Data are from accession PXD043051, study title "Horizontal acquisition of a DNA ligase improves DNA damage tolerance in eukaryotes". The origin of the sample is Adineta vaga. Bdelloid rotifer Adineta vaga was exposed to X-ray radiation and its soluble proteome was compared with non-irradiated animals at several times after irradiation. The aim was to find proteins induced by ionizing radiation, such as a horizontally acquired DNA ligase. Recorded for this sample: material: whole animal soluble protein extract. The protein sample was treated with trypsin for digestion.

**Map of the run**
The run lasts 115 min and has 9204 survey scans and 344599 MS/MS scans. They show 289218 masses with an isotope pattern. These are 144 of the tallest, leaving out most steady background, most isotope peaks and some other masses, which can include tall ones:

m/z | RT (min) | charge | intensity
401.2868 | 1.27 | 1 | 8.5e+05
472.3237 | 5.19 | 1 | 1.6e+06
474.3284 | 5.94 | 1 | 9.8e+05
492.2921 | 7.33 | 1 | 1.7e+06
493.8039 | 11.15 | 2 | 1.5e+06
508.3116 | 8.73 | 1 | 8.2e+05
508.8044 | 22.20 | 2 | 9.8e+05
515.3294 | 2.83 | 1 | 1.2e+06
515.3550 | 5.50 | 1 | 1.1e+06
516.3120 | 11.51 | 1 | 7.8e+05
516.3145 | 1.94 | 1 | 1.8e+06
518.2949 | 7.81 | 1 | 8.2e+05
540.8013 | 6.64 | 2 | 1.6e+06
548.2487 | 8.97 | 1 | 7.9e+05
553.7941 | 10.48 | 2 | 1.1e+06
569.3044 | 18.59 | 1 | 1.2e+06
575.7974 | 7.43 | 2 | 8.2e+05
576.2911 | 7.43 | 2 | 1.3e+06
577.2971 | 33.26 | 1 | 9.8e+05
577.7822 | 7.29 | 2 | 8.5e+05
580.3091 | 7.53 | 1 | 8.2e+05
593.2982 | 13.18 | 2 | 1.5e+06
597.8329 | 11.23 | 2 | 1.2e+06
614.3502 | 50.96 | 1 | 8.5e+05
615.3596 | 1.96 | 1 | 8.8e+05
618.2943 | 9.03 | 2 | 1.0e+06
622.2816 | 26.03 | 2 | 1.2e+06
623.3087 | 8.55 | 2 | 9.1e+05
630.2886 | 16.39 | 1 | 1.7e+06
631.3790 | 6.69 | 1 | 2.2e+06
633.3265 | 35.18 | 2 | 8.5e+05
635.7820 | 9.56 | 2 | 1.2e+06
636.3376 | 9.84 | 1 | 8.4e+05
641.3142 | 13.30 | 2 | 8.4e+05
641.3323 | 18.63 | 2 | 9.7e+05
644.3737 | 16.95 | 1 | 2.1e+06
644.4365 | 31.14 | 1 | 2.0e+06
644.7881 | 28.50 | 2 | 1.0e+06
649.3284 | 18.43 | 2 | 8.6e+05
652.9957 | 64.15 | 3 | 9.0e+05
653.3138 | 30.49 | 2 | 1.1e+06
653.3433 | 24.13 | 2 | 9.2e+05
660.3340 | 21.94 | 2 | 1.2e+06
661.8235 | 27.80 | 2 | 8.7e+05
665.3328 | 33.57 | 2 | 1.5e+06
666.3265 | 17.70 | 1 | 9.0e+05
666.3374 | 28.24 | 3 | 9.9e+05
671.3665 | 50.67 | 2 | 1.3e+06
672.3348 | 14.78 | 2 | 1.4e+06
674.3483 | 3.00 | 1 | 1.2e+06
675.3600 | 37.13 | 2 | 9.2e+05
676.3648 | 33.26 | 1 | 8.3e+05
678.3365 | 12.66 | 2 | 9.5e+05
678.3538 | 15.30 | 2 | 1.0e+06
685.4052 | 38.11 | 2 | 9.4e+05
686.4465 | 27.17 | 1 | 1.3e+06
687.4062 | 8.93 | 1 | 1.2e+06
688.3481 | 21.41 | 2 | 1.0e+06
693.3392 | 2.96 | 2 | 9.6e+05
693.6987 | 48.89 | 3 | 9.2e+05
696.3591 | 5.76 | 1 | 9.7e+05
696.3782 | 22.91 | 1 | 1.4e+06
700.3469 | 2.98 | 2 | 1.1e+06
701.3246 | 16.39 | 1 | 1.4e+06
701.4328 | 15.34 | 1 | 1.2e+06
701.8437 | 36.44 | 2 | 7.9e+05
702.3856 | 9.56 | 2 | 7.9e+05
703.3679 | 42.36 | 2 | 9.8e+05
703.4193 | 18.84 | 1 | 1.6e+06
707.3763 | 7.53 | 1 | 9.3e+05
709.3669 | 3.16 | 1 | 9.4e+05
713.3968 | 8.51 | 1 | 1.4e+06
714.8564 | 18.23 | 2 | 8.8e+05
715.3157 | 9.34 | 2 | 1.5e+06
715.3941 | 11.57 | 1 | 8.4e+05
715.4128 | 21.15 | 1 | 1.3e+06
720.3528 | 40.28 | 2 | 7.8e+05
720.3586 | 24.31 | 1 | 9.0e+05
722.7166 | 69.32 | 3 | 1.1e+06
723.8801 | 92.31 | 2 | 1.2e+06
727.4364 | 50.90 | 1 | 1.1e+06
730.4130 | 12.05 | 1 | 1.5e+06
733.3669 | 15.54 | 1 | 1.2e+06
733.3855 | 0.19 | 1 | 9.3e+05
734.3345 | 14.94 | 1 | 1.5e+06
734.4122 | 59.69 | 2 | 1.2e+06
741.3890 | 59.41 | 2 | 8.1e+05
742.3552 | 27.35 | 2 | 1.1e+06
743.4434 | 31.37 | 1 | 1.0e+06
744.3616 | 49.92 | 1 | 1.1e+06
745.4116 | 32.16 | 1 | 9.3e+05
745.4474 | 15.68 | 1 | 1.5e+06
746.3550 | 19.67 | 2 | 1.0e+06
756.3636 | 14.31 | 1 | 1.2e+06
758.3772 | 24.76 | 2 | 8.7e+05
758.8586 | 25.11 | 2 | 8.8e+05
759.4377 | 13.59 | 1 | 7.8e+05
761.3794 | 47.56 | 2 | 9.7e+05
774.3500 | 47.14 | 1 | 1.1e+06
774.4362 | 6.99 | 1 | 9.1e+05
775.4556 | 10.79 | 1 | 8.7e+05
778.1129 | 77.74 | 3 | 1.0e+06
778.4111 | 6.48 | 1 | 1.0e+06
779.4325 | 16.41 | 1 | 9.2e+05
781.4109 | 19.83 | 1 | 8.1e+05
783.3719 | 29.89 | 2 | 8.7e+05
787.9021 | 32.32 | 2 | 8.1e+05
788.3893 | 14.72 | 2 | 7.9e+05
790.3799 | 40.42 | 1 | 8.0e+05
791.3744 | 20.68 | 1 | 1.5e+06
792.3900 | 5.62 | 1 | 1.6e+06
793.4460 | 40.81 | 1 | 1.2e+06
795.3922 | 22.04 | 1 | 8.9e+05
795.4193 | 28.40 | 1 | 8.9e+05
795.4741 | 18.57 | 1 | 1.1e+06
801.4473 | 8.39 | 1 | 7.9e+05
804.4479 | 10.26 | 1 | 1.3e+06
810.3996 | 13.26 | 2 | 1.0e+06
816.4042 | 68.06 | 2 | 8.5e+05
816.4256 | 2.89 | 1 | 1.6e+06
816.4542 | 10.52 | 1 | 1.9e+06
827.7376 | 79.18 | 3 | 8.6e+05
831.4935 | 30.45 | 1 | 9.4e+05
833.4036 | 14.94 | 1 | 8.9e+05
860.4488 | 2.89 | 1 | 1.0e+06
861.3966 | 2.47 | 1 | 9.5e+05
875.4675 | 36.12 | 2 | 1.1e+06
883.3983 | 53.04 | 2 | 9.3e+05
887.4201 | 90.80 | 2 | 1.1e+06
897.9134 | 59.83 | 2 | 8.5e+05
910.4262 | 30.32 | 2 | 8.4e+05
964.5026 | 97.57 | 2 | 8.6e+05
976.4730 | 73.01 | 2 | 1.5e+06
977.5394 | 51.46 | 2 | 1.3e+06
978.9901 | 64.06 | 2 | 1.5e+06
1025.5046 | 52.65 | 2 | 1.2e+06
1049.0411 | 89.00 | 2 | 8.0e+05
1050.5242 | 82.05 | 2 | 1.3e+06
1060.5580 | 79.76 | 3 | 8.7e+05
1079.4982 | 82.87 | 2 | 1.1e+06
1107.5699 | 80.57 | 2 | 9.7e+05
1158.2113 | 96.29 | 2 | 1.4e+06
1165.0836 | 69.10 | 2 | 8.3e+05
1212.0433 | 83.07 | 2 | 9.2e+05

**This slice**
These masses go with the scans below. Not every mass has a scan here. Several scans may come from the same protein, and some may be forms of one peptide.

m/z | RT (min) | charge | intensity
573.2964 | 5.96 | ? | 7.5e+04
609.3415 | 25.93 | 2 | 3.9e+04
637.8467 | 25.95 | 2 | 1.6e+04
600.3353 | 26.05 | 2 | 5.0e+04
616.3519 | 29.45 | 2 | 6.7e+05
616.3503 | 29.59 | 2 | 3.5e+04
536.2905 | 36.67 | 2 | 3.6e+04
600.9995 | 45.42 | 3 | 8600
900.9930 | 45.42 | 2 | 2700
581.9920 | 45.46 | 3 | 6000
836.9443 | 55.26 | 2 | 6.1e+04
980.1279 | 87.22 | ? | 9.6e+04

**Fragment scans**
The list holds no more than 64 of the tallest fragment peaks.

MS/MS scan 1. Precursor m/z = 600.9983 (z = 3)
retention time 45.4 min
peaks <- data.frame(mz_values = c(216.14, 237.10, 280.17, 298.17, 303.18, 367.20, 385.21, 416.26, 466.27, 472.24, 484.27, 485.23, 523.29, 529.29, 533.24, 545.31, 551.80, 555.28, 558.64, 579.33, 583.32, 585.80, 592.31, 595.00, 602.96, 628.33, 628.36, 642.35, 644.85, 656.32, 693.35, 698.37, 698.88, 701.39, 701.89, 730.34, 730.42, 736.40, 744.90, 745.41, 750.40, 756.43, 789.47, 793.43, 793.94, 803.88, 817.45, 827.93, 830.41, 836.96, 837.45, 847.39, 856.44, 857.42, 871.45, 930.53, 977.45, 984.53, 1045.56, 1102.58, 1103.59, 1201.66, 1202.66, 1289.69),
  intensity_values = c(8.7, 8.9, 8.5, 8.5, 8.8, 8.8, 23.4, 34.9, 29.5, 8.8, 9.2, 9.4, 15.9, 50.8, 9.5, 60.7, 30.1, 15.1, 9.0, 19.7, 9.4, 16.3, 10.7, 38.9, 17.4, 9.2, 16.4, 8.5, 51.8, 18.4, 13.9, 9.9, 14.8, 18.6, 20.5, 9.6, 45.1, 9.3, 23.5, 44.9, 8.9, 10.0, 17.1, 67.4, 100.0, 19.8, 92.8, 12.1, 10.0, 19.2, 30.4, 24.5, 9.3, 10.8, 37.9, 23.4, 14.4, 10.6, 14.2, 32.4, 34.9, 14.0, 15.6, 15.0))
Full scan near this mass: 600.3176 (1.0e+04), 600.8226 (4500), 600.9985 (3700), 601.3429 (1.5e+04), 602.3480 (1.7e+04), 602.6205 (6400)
Explained peaks: y15^2 M+1 at 793.94 | y7 at 817.45 | y15^2 at 793.43 | y5 at 545.31 | y12^2 at 644.85 | y15^3 at 529.29 | y6 at 730.42 | precursor-18^3 at 595.00 | b9 at 871.45 | y4 at 416.26 | y10 M+1 at 1103.59 | y10 at 1102.58 | y10^2 at 551.80 | y14^2 at 744.90 | y8 at 930.53 | int. SPSL at 385.21 | y13^2 M+1 at 701.89 | y16^2 at 836.96 | y13^2 at 701.39 | y9^2 at 523.29 | y11 M+1 at 1202.66 | y9 at 1045.56 | y11 at 1201.66 | y16-18^2 at 827.93 | b10 at 984.53 | b8 at 756.43 | b6-17 at 583.32 | y14-17^2 at 736.40 | int. PSLSV at 484.27 | y3 at 303.18 | b2 at 216.14 | int. PSL-18 at 280.17 | int. PSL at 298.17
Proposed sequence: KSPSLSVGDISK(cam)EIGAR (good)

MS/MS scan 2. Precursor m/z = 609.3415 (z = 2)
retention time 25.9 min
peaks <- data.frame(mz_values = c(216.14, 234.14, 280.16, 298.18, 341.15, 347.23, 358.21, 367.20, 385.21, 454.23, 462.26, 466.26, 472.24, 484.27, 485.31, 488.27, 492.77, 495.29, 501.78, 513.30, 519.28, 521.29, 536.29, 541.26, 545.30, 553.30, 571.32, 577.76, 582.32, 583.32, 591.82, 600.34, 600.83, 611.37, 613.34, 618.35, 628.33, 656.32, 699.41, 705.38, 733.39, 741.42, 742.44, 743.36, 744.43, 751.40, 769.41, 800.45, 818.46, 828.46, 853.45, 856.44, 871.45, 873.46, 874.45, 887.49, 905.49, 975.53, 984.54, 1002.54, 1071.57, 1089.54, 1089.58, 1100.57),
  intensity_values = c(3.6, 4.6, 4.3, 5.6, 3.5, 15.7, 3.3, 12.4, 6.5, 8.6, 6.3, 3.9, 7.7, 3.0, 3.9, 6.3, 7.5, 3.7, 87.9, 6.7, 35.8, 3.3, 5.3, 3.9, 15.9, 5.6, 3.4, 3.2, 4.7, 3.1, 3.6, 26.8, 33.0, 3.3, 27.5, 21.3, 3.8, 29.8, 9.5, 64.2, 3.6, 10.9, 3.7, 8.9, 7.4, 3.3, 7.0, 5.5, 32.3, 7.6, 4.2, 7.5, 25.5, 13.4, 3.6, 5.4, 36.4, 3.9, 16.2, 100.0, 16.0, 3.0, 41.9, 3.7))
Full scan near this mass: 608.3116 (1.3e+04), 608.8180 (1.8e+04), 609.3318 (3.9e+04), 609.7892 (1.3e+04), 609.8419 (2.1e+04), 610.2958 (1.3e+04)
Against scan 1, the neutral mass is about 583.30 Da lighter. Recurring here: that scan's b2, b9 and b10. Shifted by that mass: scan 1's y7 to 234.14 (y2 here), y8 to 347.23 (y3 here), y9 to 462.26 (y4 here), y10 to 519.28 (y5 here), y11 to 618.35 (y6 here).
Explained peaks: y10 at 1002.54 | y10^2 at 501.78 | y7 at 705.38 | y11 at 1089.58 | y9 at 905.49 | y5 at 519.28 | precursor-17^2 at 600.83 | y8 at 818.46 | b6 at 600.34 | b9 at 871.45 | y6 at 618.35 | b10 at 984.54 | b11 at 1071.57 | y11^2 at 545.30 | y3 at 347.23 | b7 at 699.41 | b10^2 at 492.77 | b5 at 513.30 | int. SPSL at 385.21 | y4 at 462.26 | int. PSL at 298.18 | y8-18 at 800.45 | y9-18 at 887.49 | b11^2 at 536.29 | b6-18 at 582.32 | y2 at 234.14 | b9-18 at 853.45 | a5 at 485.31 | b5-18 at 495.29 | b2 at 216.14 | b6-17 at 583.32 | int. PSLSV at 484.27
Proposed sequence: KSPSLSVGDISK (firm)

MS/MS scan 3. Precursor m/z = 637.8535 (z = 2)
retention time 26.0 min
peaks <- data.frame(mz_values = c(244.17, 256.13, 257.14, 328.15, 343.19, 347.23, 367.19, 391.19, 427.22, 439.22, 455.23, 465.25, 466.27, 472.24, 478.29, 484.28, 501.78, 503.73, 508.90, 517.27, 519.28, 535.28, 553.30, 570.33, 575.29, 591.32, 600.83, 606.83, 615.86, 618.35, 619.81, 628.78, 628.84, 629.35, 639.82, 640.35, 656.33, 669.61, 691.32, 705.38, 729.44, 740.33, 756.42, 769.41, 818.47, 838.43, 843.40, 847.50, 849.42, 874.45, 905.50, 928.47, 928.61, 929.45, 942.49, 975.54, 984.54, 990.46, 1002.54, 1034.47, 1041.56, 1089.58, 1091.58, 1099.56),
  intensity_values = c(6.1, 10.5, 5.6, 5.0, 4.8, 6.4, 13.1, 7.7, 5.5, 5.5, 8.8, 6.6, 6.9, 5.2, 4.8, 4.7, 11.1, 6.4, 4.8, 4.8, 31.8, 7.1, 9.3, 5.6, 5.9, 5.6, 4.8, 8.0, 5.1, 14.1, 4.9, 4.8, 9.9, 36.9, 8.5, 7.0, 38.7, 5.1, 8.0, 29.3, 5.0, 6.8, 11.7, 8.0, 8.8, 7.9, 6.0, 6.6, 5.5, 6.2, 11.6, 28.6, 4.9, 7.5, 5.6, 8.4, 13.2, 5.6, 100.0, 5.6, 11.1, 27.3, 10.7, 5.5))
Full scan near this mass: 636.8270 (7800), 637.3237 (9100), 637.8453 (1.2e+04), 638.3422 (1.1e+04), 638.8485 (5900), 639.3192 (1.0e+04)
Compared with scan 2, this peptide measures about 57.02 Da heavier. Shared peaks include that scan's y5, y6, y7, y8, y9, y10, y10^2 and y11. Moved by the same mass: that scan's b5 to 570.33, b7 to 756.42, b9 to 928.47, b10 to 1041.56.
Explained peaks: y10 at 1002.54 | y5 at 519.28 | y7 at 705.38 | b9 at 928.47 | y11 at 1089.58 | y6 at 618.35 | y10-18 at 984.54 | b7 at 756.42 | y9 at 905.50 | y10^2 at 501.78 | b10 at 1041.56 | b2-17 at 256.13 | precursor-18^2 at 628.84 | b5-17 at 553.30 | y8 at 818.47 | y3 at 347.23 | b5 at 570.33 | b4-18 at 439.22 | int. PSLSV at 484.28
Proposed sequence: K(cam)SPSLSVGDISK (fair); alternatively (cam)-KSPSLSVGDISK (speculative)
Localization is not certain.

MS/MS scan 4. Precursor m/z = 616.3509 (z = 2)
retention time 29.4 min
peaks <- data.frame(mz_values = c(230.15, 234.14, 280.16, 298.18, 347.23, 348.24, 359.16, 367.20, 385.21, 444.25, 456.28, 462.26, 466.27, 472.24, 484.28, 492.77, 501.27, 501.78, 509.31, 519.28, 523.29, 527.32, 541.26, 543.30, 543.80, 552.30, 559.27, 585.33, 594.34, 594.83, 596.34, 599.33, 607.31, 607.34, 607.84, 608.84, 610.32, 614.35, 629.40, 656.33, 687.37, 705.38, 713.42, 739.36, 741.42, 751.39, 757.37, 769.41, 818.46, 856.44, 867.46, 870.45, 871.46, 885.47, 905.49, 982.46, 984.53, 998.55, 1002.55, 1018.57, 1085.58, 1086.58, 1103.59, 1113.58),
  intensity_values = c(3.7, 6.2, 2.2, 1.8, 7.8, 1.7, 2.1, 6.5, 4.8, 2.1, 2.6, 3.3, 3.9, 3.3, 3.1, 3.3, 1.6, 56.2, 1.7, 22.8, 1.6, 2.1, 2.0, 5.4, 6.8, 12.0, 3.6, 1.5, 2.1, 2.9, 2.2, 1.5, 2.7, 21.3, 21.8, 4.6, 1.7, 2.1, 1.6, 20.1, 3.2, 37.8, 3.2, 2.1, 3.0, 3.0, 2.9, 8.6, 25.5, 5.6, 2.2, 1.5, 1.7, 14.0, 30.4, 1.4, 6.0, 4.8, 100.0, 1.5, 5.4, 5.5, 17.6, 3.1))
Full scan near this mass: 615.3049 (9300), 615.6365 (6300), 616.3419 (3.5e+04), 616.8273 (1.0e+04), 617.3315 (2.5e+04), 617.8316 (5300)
Explained peaks: none
Proposed sequence: no reliable match

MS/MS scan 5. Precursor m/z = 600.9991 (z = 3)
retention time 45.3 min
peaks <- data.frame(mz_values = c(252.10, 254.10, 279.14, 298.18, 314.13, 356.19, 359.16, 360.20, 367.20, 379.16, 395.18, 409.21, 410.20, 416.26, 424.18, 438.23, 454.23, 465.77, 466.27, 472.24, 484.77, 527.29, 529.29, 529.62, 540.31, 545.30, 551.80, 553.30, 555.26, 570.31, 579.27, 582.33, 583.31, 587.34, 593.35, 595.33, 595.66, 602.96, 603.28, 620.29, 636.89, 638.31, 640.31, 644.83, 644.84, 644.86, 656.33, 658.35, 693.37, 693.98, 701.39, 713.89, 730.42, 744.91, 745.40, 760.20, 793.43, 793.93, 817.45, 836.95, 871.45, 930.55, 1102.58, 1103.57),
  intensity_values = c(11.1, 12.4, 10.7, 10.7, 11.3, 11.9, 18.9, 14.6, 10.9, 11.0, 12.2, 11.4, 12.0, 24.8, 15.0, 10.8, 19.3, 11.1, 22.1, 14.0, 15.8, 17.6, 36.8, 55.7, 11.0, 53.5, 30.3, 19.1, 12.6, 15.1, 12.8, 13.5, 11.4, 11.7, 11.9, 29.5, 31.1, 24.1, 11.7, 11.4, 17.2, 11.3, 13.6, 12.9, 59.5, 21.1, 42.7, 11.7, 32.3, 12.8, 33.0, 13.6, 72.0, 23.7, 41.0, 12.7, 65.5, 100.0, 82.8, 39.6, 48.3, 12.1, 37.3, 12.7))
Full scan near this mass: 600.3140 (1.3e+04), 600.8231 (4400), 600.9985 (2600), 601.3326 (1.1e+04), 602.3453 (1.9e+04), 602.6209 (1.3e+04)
Same precursor as scan 1 and at about the same time. Shared peaks include scan 1's y10, y10^2, y12^2, y13^2, y14^2, y15^2, y15^3 and y16^2.
Explained peaks: y15^2 M+1 at 793.93 | y7 at 817.45 | y6 at 730.42 | y15^2 at 793.43 | y12^2 at 644.84 | y5 at 545.30 | b9 at 871.45 | y16^2 at 836.95 | y10 at 1102.58 | y15^3 at 529.29 | y13^2 at 701.39 | b13^2 at 693.37 | y10^2 at 551.80 | precursor-17^3 at 595.33 | y4 at 416.26 | y14^2 at 744.91 | y5-18 at 527.29 | b6-18 at 582.33 | y8 at 930.55 | b6-17 at 583.31 | y8^2 at 465.77 | int. PSL at 298.18
Proposed sequence: KSPSLSVGDISK(cam)EIGAR (good)

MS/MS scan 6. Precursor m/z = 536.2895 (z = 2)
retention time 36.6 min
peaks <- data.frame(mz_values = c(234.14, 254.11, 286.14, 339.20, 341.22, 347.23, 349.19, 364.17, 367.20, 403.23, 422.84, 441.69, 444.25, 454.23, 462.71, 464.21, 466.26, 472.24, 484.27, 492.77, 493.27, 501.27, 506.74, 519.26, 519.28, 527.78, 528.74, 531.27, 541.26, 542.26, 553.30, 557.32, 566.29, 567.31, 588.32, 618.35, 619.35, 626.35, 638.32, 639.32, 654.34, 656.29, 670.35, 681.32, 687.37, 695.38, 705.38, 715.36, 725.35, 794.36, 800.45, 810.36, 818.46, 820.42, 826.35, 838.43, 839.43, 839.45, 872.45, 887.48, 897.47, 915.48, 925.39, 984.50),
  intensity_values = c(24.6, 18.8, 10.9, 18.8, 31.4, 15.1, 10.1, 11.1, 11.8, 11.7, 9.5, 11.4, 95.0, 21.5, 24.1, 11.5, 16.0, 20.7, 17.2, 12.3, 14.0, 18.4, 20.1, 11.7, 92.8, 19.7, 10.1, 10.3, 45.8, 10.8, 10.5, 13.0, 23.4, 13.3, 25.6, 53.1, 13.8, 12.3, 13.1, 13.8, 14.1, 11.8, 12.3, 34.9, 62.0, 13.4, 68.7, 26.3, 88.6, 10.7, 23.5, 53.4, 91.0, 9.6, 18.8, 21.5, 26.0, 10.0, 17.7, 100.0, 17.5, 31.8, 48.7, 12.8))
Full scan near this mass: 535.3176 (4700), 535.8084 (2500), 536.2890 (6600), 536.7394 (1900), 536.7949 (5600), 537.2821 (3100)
Relative to scan 2, the neutral mass is about 146.10 Da lighter. Shared peaks include that scan's y2, y3, y5, y6, y7 and y8. Moved by the same mass: that scan's b5 to 367.20 (b4 here), b6 to 454.23 (b5 here), b7 to 553.30 (b6 here), b9 to 725.35 (b8 here), b10 to 838.43 (b9 here).
Explained peaks: y9 at 887.48 | y9^2 at 444.25 | y5 at 519.28 | y8 at 818.46 | b8 at 725.35 | y7 at 705.38 | y7-18 at 687.37 | y6 at 618.35 | y2 at 234.14 | y8-18 at 800.45 | b5 at 454.23 | b9 at 838.43 | precursor-17^2 at 527.78 | b3 at 254.11 | a4 at 339.20 | y5-18 at 501.27 | int. PS(-h2o)LSV at 466.26 | y3 at 347.23 | y10^2 M+1 at 493.27 | y10^2 at 492.77 | b4 at 367.20 | int. GDI at 286.14 | b6 at 553.30 | b4-18 at 349.19 | b9-18 at 820.42
Proposed sequence: SPS(-h2o)LSVGDISK (good); alternatively SPSLS(-h2o)VGDISK (speculative)
Localization is not certain.

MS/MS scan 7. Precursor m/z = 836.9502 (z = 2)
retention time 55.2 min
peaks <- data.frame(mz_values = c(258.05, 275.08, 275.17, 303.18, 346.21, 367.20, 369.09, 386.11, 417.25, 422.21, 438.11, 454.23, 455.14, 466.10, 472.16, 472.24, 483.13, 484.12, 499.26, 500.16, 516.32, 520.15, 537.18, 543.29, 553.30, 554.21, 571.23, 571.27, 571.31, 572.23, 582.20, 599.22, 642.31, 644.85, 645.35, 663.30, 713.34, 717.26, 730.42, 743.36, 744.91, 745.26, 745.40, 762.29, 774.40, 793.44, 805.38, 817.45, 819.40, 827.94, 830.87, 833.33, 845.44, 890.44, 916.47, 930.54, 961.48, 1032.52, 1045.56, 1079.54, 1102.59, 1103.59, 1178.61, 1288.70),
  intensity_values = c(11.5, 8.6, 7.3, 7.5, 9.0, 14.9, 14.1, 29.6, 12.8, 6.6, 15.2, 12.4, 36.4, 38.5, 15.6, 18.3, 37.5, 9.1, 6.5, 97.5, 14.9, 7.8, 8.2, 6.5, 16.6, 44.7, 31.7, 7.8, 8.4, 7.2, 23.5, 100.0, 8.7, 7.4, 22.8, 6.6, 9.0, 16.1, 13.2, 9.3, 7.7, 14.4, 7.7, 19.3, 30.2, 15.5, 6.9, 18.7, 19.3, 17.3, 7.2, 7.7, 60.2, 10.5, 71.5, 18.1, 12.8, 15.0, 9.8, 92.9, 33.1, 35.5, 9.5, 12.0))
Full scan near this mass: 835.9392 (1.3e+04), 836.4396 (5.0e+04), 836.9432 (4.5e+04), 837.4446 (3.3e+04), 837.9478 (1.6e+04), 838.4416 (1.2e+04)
Relative to scan 1, the neutral mass is about 128.09 Da lighter. The peaks in common include that scan's y6, y7, y8, y9, y10, y12^2, y14^2 and y15^2. Moved by the same mass: that scan's b9 to 743.36 (b8 here).
Explained peaks: y10 M+1 at 1103.59 | y10 at 1102.59 | y7 at 817.45 | b5 at 472.24 | y8 at 930.54 | precursor-18^2 at 827.94 | b6-18 at 553.30 | y15^2 at 793.44 | b4-18 at 367.20 | y6 at 730.42 | b5-18 at 454.23 | y12 at 1288.70 | y9 at 1045.56 | b8 at 743.36 | b6 at 571.31 | y14^2 M+1 at 745.40 | y14^2 at 744.91 | y3 at 303.18 | y12^2 at 644.85 | y10-17^2 at 543.29
Proposed sequence: SPSLSVGDISK(cam)EIGAR (fair)

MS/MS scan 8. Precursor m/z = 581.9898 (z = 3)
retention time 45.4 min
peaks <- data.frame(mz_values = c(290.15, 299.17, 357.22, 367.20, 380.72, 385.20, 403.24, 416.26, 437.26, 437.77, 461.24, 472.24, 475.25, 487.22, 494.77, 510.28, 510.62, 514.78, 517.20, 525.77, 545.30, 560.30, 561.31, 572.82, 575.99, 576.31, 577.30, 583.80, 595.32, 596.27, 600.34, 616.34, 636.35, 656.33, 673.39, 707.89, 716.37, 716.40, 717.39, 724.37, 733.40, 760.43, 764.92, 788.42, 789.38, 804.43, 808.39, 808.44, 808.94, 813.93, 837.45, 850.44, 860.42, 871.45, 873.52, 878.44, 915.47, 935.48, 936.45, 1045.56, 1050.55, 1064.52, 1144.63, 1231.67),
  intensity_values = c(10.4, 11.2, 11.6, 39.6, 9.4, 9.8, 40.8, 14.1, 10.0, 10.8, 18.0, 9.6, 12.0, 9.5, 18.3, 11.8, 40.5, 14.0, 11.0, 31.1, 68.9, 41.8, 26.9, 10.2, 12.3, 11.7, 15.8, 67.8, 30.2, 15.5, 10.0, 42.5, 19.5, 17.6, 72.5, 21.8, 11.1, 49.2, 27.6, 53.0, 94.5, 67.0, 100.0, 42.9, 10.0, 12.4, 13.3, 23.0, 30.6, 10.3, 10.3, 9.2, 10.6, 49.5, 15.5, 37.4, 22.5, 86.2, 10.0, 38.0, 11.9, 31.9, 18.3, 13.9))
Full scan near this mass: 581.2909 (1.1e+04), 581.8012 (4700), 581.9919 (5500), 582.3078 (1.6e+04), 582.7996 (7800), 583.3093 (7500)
Against scan 1, the neutral mass is about 57.03 Da lighter. Recurring here: scan 1's b9, y4 and y5. Moved by the same mass, divided by the ion's charge: scan 1's y6 to 673.39, y7 to 760.43, y8 to 873.52, y9^2 to 494.77, y10 to 1045.56.
Explained peaks: y15^2 at 764.92 | y6 at 673.39 | y5 at 545.30 | y7 at 760.43 | b9 at 871.45 | y14^2 at 716.40 | y12^2 at 616.34 | y10 at 1045.56 | y16^2 M+1 at 808.94 | y16^2 at 808.44 | y11 at 1144.63 | y9^2 at 494.77 | y8 at 873.52 | y4 at 416.26 | y10-17^2 at 514.78 | y12 at 1231.67 | precursor-18^3 at 575.99 | y15^3 at 510.28 | precursor-17^3 at 576.31 | int. LSVG at 357.22 | y8^2 M+1 at 437.77 | y11^2 at 572.82 | y8^2 at 437.26 | b6 at 600.34 | y7^2 at 380.72
Proposed sequence: KSPSLSVGDISKEIGAR (firm)

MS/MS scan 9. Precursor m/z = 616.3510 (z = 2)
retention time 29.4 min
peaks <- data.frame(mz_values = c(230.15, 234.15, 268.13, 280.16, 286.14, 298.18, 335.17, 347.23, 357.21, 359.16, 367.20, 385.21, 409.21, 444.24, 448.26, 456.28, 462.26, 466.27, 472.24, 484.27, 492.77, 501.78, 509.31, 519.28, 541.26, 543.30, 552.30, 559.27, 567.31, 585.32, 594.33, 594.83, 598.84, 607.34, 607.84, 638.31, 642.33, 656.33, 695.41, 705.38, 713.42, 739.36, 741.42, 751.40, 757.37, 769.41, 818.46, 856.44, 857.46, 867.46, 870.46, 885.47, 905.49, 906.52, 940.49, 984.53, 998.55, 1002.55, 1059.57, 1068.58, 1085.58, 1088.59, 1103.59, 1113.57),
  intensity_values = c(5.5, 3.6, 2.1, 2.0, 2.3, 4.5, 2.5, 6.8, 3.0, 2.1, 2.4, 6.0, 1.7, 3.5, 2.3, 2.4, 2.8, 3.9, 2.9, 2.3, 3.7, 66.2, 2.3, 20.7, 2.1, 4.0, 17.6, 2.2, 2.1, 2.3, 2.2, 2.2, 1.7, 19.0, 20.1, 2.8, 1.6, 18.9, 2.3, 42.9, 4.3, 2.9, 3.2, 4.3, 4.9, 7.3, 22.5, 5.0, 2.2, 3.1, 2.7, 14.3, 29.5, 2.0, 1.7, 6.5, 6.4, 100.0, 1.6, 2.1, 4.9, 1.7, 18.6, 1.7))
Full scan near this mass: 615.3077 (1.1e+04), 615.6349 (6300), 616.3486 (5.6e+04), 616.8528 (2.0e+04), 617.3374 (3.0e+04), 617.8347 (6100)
Explained peaks: none
Proposed sequence: not identified

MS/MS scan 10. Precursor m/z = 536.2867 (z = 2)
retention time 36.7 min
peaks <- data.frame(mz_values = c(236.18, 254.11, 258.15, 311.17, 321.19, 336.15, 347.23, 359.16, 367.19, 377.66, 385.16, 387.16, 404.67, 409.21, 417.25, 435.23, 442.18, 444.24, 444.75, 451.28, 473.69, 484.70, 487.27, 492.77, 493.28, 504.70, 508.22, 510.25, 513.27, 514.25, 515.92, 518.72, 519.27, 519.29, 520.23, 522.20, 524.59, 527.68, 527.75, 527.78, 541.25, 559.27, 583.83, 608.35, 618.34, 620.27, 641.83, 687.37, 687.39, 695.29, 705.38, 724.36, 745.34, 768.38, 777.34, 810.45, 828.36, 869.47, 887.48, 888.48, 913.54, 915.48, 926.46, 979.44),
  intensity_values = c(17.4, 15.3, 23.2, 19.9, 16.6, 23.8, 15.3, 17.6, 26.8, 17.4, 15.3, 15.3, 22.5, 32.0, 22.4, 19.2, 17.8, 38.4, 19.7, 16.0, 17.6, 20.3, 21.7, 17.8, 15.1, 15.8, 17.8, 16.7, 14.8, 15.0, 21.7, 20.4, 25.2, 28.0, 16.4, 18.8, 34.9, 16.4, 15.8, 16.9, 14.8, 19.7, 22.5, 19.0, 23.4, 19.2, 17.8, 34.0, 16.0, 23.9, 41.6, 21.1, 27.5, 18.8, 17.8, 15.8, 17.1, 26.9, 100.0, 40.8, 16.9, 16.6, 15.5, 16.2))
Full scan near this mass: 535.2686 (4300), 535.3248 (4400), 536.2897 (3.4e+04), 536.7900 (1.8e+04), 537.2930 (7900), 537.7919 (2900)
Same precursor as scan 6 and at about the same time. Shared peaks include scan 6's b4, y3, y5, y6, y7, y9, y9^2 and y10^2.
Explained peaks: y9 at 887.48 | y7 at 705.38 | y9^2 at 444.24 | y7-18 at 687.37 | y9-18 at 869.47 | b4 at 367.19 | y5 at 519.27 | y6 at 618.34 | y9-18^2 at 435.23 | y10^2 at 492.77 | precursor-17^2 at 527.78 | b3 at 254.11 | y3 at 347.23
Proposed sequence: SPS(-h2o)LSVGDISK (fair); alternatively SPSLS(-h2o)VGDISK (speculative)
Localization is not certain.

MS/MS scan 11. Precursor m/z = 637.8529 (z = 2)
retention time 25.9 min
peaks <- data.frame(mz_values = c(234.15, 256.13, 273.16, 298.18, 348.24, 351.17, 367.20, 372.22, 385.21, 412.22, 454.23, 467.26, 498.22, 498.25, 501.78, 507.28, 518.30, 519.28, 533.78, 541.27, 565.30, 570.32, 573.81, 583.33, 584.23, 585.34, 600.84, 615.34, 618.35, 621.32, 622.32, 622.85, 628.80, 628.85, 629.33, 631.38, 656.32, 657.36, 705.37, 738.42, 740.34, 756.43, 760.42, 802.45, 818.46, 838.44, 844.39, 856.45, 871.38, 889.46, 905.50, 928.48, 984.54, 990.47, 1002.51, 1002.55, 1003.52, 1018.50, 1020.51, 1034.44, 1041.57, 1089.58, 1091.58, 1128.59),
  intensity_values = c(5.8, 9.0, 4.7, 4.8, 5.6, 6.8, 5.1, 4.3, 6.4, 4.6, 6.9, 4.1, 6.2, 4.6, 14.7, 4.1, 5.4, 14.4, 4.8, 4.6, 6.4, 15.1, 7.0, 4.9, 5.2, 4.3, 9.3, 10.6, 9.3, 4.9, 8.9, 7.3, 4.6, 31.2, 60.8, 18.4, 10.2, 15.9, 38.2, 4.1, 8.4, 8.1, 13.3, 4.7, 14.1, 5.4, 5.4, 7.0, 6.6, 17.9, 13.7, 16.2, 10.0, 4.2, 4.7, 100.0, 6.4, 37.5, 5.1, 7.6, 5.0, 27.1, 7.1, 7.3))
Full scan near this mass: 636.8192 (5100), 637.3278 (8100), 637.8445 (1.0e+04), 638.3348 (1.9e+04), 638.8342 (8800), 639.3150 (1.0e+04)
Against scan 2, this peptide measures about 57.02 Da heavier. The peaks in common include that scan's y5, y6, y7, y8, y9, y10, y10^2 and y11. Shifted by that mass: that scan's b2 to 273.16, b5 to 570.32, b6 to 657.36, b7 to 756.43, b9 to 928.48.
Explained peaks: y10 at 1002.55 | precursor-17^2 at 629.33 | y7 at 705.37 | precursor-18^2 at 628.85 | y11 at 1089.58 | b9 at 928.48 | b6 at 657.36 | b5 at 570.32 | y10^2 at 501.78 | y5 at 519.28 | y8 at 818.46 | y9 at 905.50 | y10-18 at 984.54 | y6 at 618.35 | b2-17 at 256.13 | b7 at 756.43 | b11 at 1128.59 | y2 at 234.15 | b10 at 1041.57 | int. PSL at 298.18 | b2 at 273.16 | b7-18 at 738.42
Proposed sequence: K(cam)SPSLSVGDISK (fair); alternatively (cam)-KSPSLSVGDISK (speculative)
Localization is not certain.

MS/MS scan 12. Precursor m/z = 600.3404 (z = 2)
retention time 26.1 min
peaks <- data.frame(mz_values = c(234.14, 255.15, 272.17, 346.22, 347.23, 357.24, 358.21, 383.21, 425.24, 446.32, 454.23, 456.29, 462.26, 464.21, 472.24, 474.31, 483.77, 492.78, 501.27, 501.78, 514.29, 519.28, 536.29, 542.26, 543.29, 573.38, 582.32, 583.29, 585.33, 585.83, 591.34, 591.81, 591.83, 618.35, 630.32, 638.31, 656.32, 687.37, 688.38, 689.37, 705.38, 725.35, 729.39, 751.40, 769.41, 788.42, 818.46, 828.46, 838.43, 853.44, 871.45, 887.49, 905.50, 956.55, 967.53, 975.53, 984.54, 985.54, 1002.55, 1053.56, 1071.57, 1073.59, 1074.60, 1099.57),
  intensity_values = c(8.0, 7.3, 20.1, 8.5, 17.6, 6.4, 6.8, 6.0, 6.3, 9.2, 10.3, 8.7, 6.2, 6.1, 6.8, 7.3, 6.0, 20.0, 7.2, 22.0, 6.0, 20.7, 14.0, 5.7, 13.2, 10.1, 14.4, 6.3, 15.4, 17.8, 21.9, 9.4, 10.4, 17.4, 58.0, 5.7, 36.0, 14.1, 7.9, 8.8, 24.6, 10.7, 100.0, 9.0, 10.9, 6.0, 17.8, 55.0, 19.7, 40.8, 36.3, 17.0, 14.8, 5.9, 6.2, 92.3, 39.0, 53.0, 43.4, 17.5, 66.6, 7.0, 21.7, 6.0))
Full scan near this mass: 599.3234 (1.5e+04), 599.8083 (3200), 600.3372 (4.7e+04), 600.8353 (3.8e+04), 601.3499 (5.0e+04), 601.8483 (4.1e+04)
Relative to scan 2, the neutral mass is about 18.00 Da lighter. The peaks in common include that scan's y4, y5, y6, y7, y8, y9, y10 and y10^2. Shifted by that mass, divided by the ion's charge: scan 2's b6 to 582.32, b9 to 853.44, b10^2 to 483.77, b11 to 1053.56, y11 to 1071.57.
Explained peaks: y11 at 1071.57 | y10 at 1002.55 | b9 at 853.44 | y10-18 at 984.54 | y7 at 705.38 | y10^2 at 501.78 | precursor-18^2 at 591.34 | y5 at 519.28 | y10-18^2 at 492.78 | y8 at 818.46 | y3 at 347.23 | b11 at 1053.56 | y6 at 618.35 | y9-18 at 887.49 | y9 at 905.50 | b6 at 582.32 | y7-18 at 687.37 | y11^2 at 536.29 | precursor-17^2 at 591.81 | y2 at 234.14 | y5-18 at 501.27 | y4 at 462.26 | b10^2 at 483.77
Proposed sequence: KS(-h2o)PSLSVGDISK (fair); alternatively KSPS(-h2o)LSVGDISK (speculative)
Localization is not certain.

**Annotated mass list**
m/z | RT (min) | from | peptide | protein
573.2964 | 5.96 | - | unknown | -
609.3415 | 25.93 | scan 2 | KSPSLSVGDISK | HMG box domain-containing protein (A0A814Q5I0)
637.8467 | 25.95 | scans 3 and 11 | K(cam)SPSLSVGDISK (site uncertain) | HMG box domain-containing protein (A0A814Q5I0)
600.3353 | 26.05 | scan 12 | KS(-h2o)PSLSVGDISK (site uncertain) | HMG box domain-containing protein (A0A814Q5I0)
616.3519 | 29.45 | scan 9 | unknown | -
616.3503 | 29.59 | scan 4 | unknown | -
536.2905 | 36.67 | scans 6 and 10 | SPS(-h2o)LSVGDISK (site uncertain) | HMG box domain-containing protein (A0A814Q5I0)
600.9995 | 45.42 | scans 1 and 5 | KSPSLSVGDISK(cam)EIGAR | HMG box domain-containing protein (A0A814Q5I0)
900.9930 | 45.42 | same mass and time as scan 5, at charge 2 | KSPSLSVGDISK(cam)EIGAR | HMG box domain-containing protein (A0A814Q5I0)
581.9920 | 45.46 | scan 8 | KSPSLSVGDISKEIGAR | HMG box domain-containing protein (A0A814Q5I0)
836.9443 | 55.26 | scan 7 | SPSLSVGDISK(cam)EIGAR (uncertain) | HMG box domain-containing protein (A0A814Q5I0), if the peptide is right
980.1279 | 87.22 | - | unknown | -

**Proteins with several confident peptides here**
- Scans 1, 2, 3, 5, 6, 8, 10 and 12: 3 peptides of HMG box domain-containing protein (IZO911_LOCUS23792, A0A814Q5I0, Adineta steineri). These scans cover residues 40-56 of its 148 residues. Scans 7 and 11 may belong here too.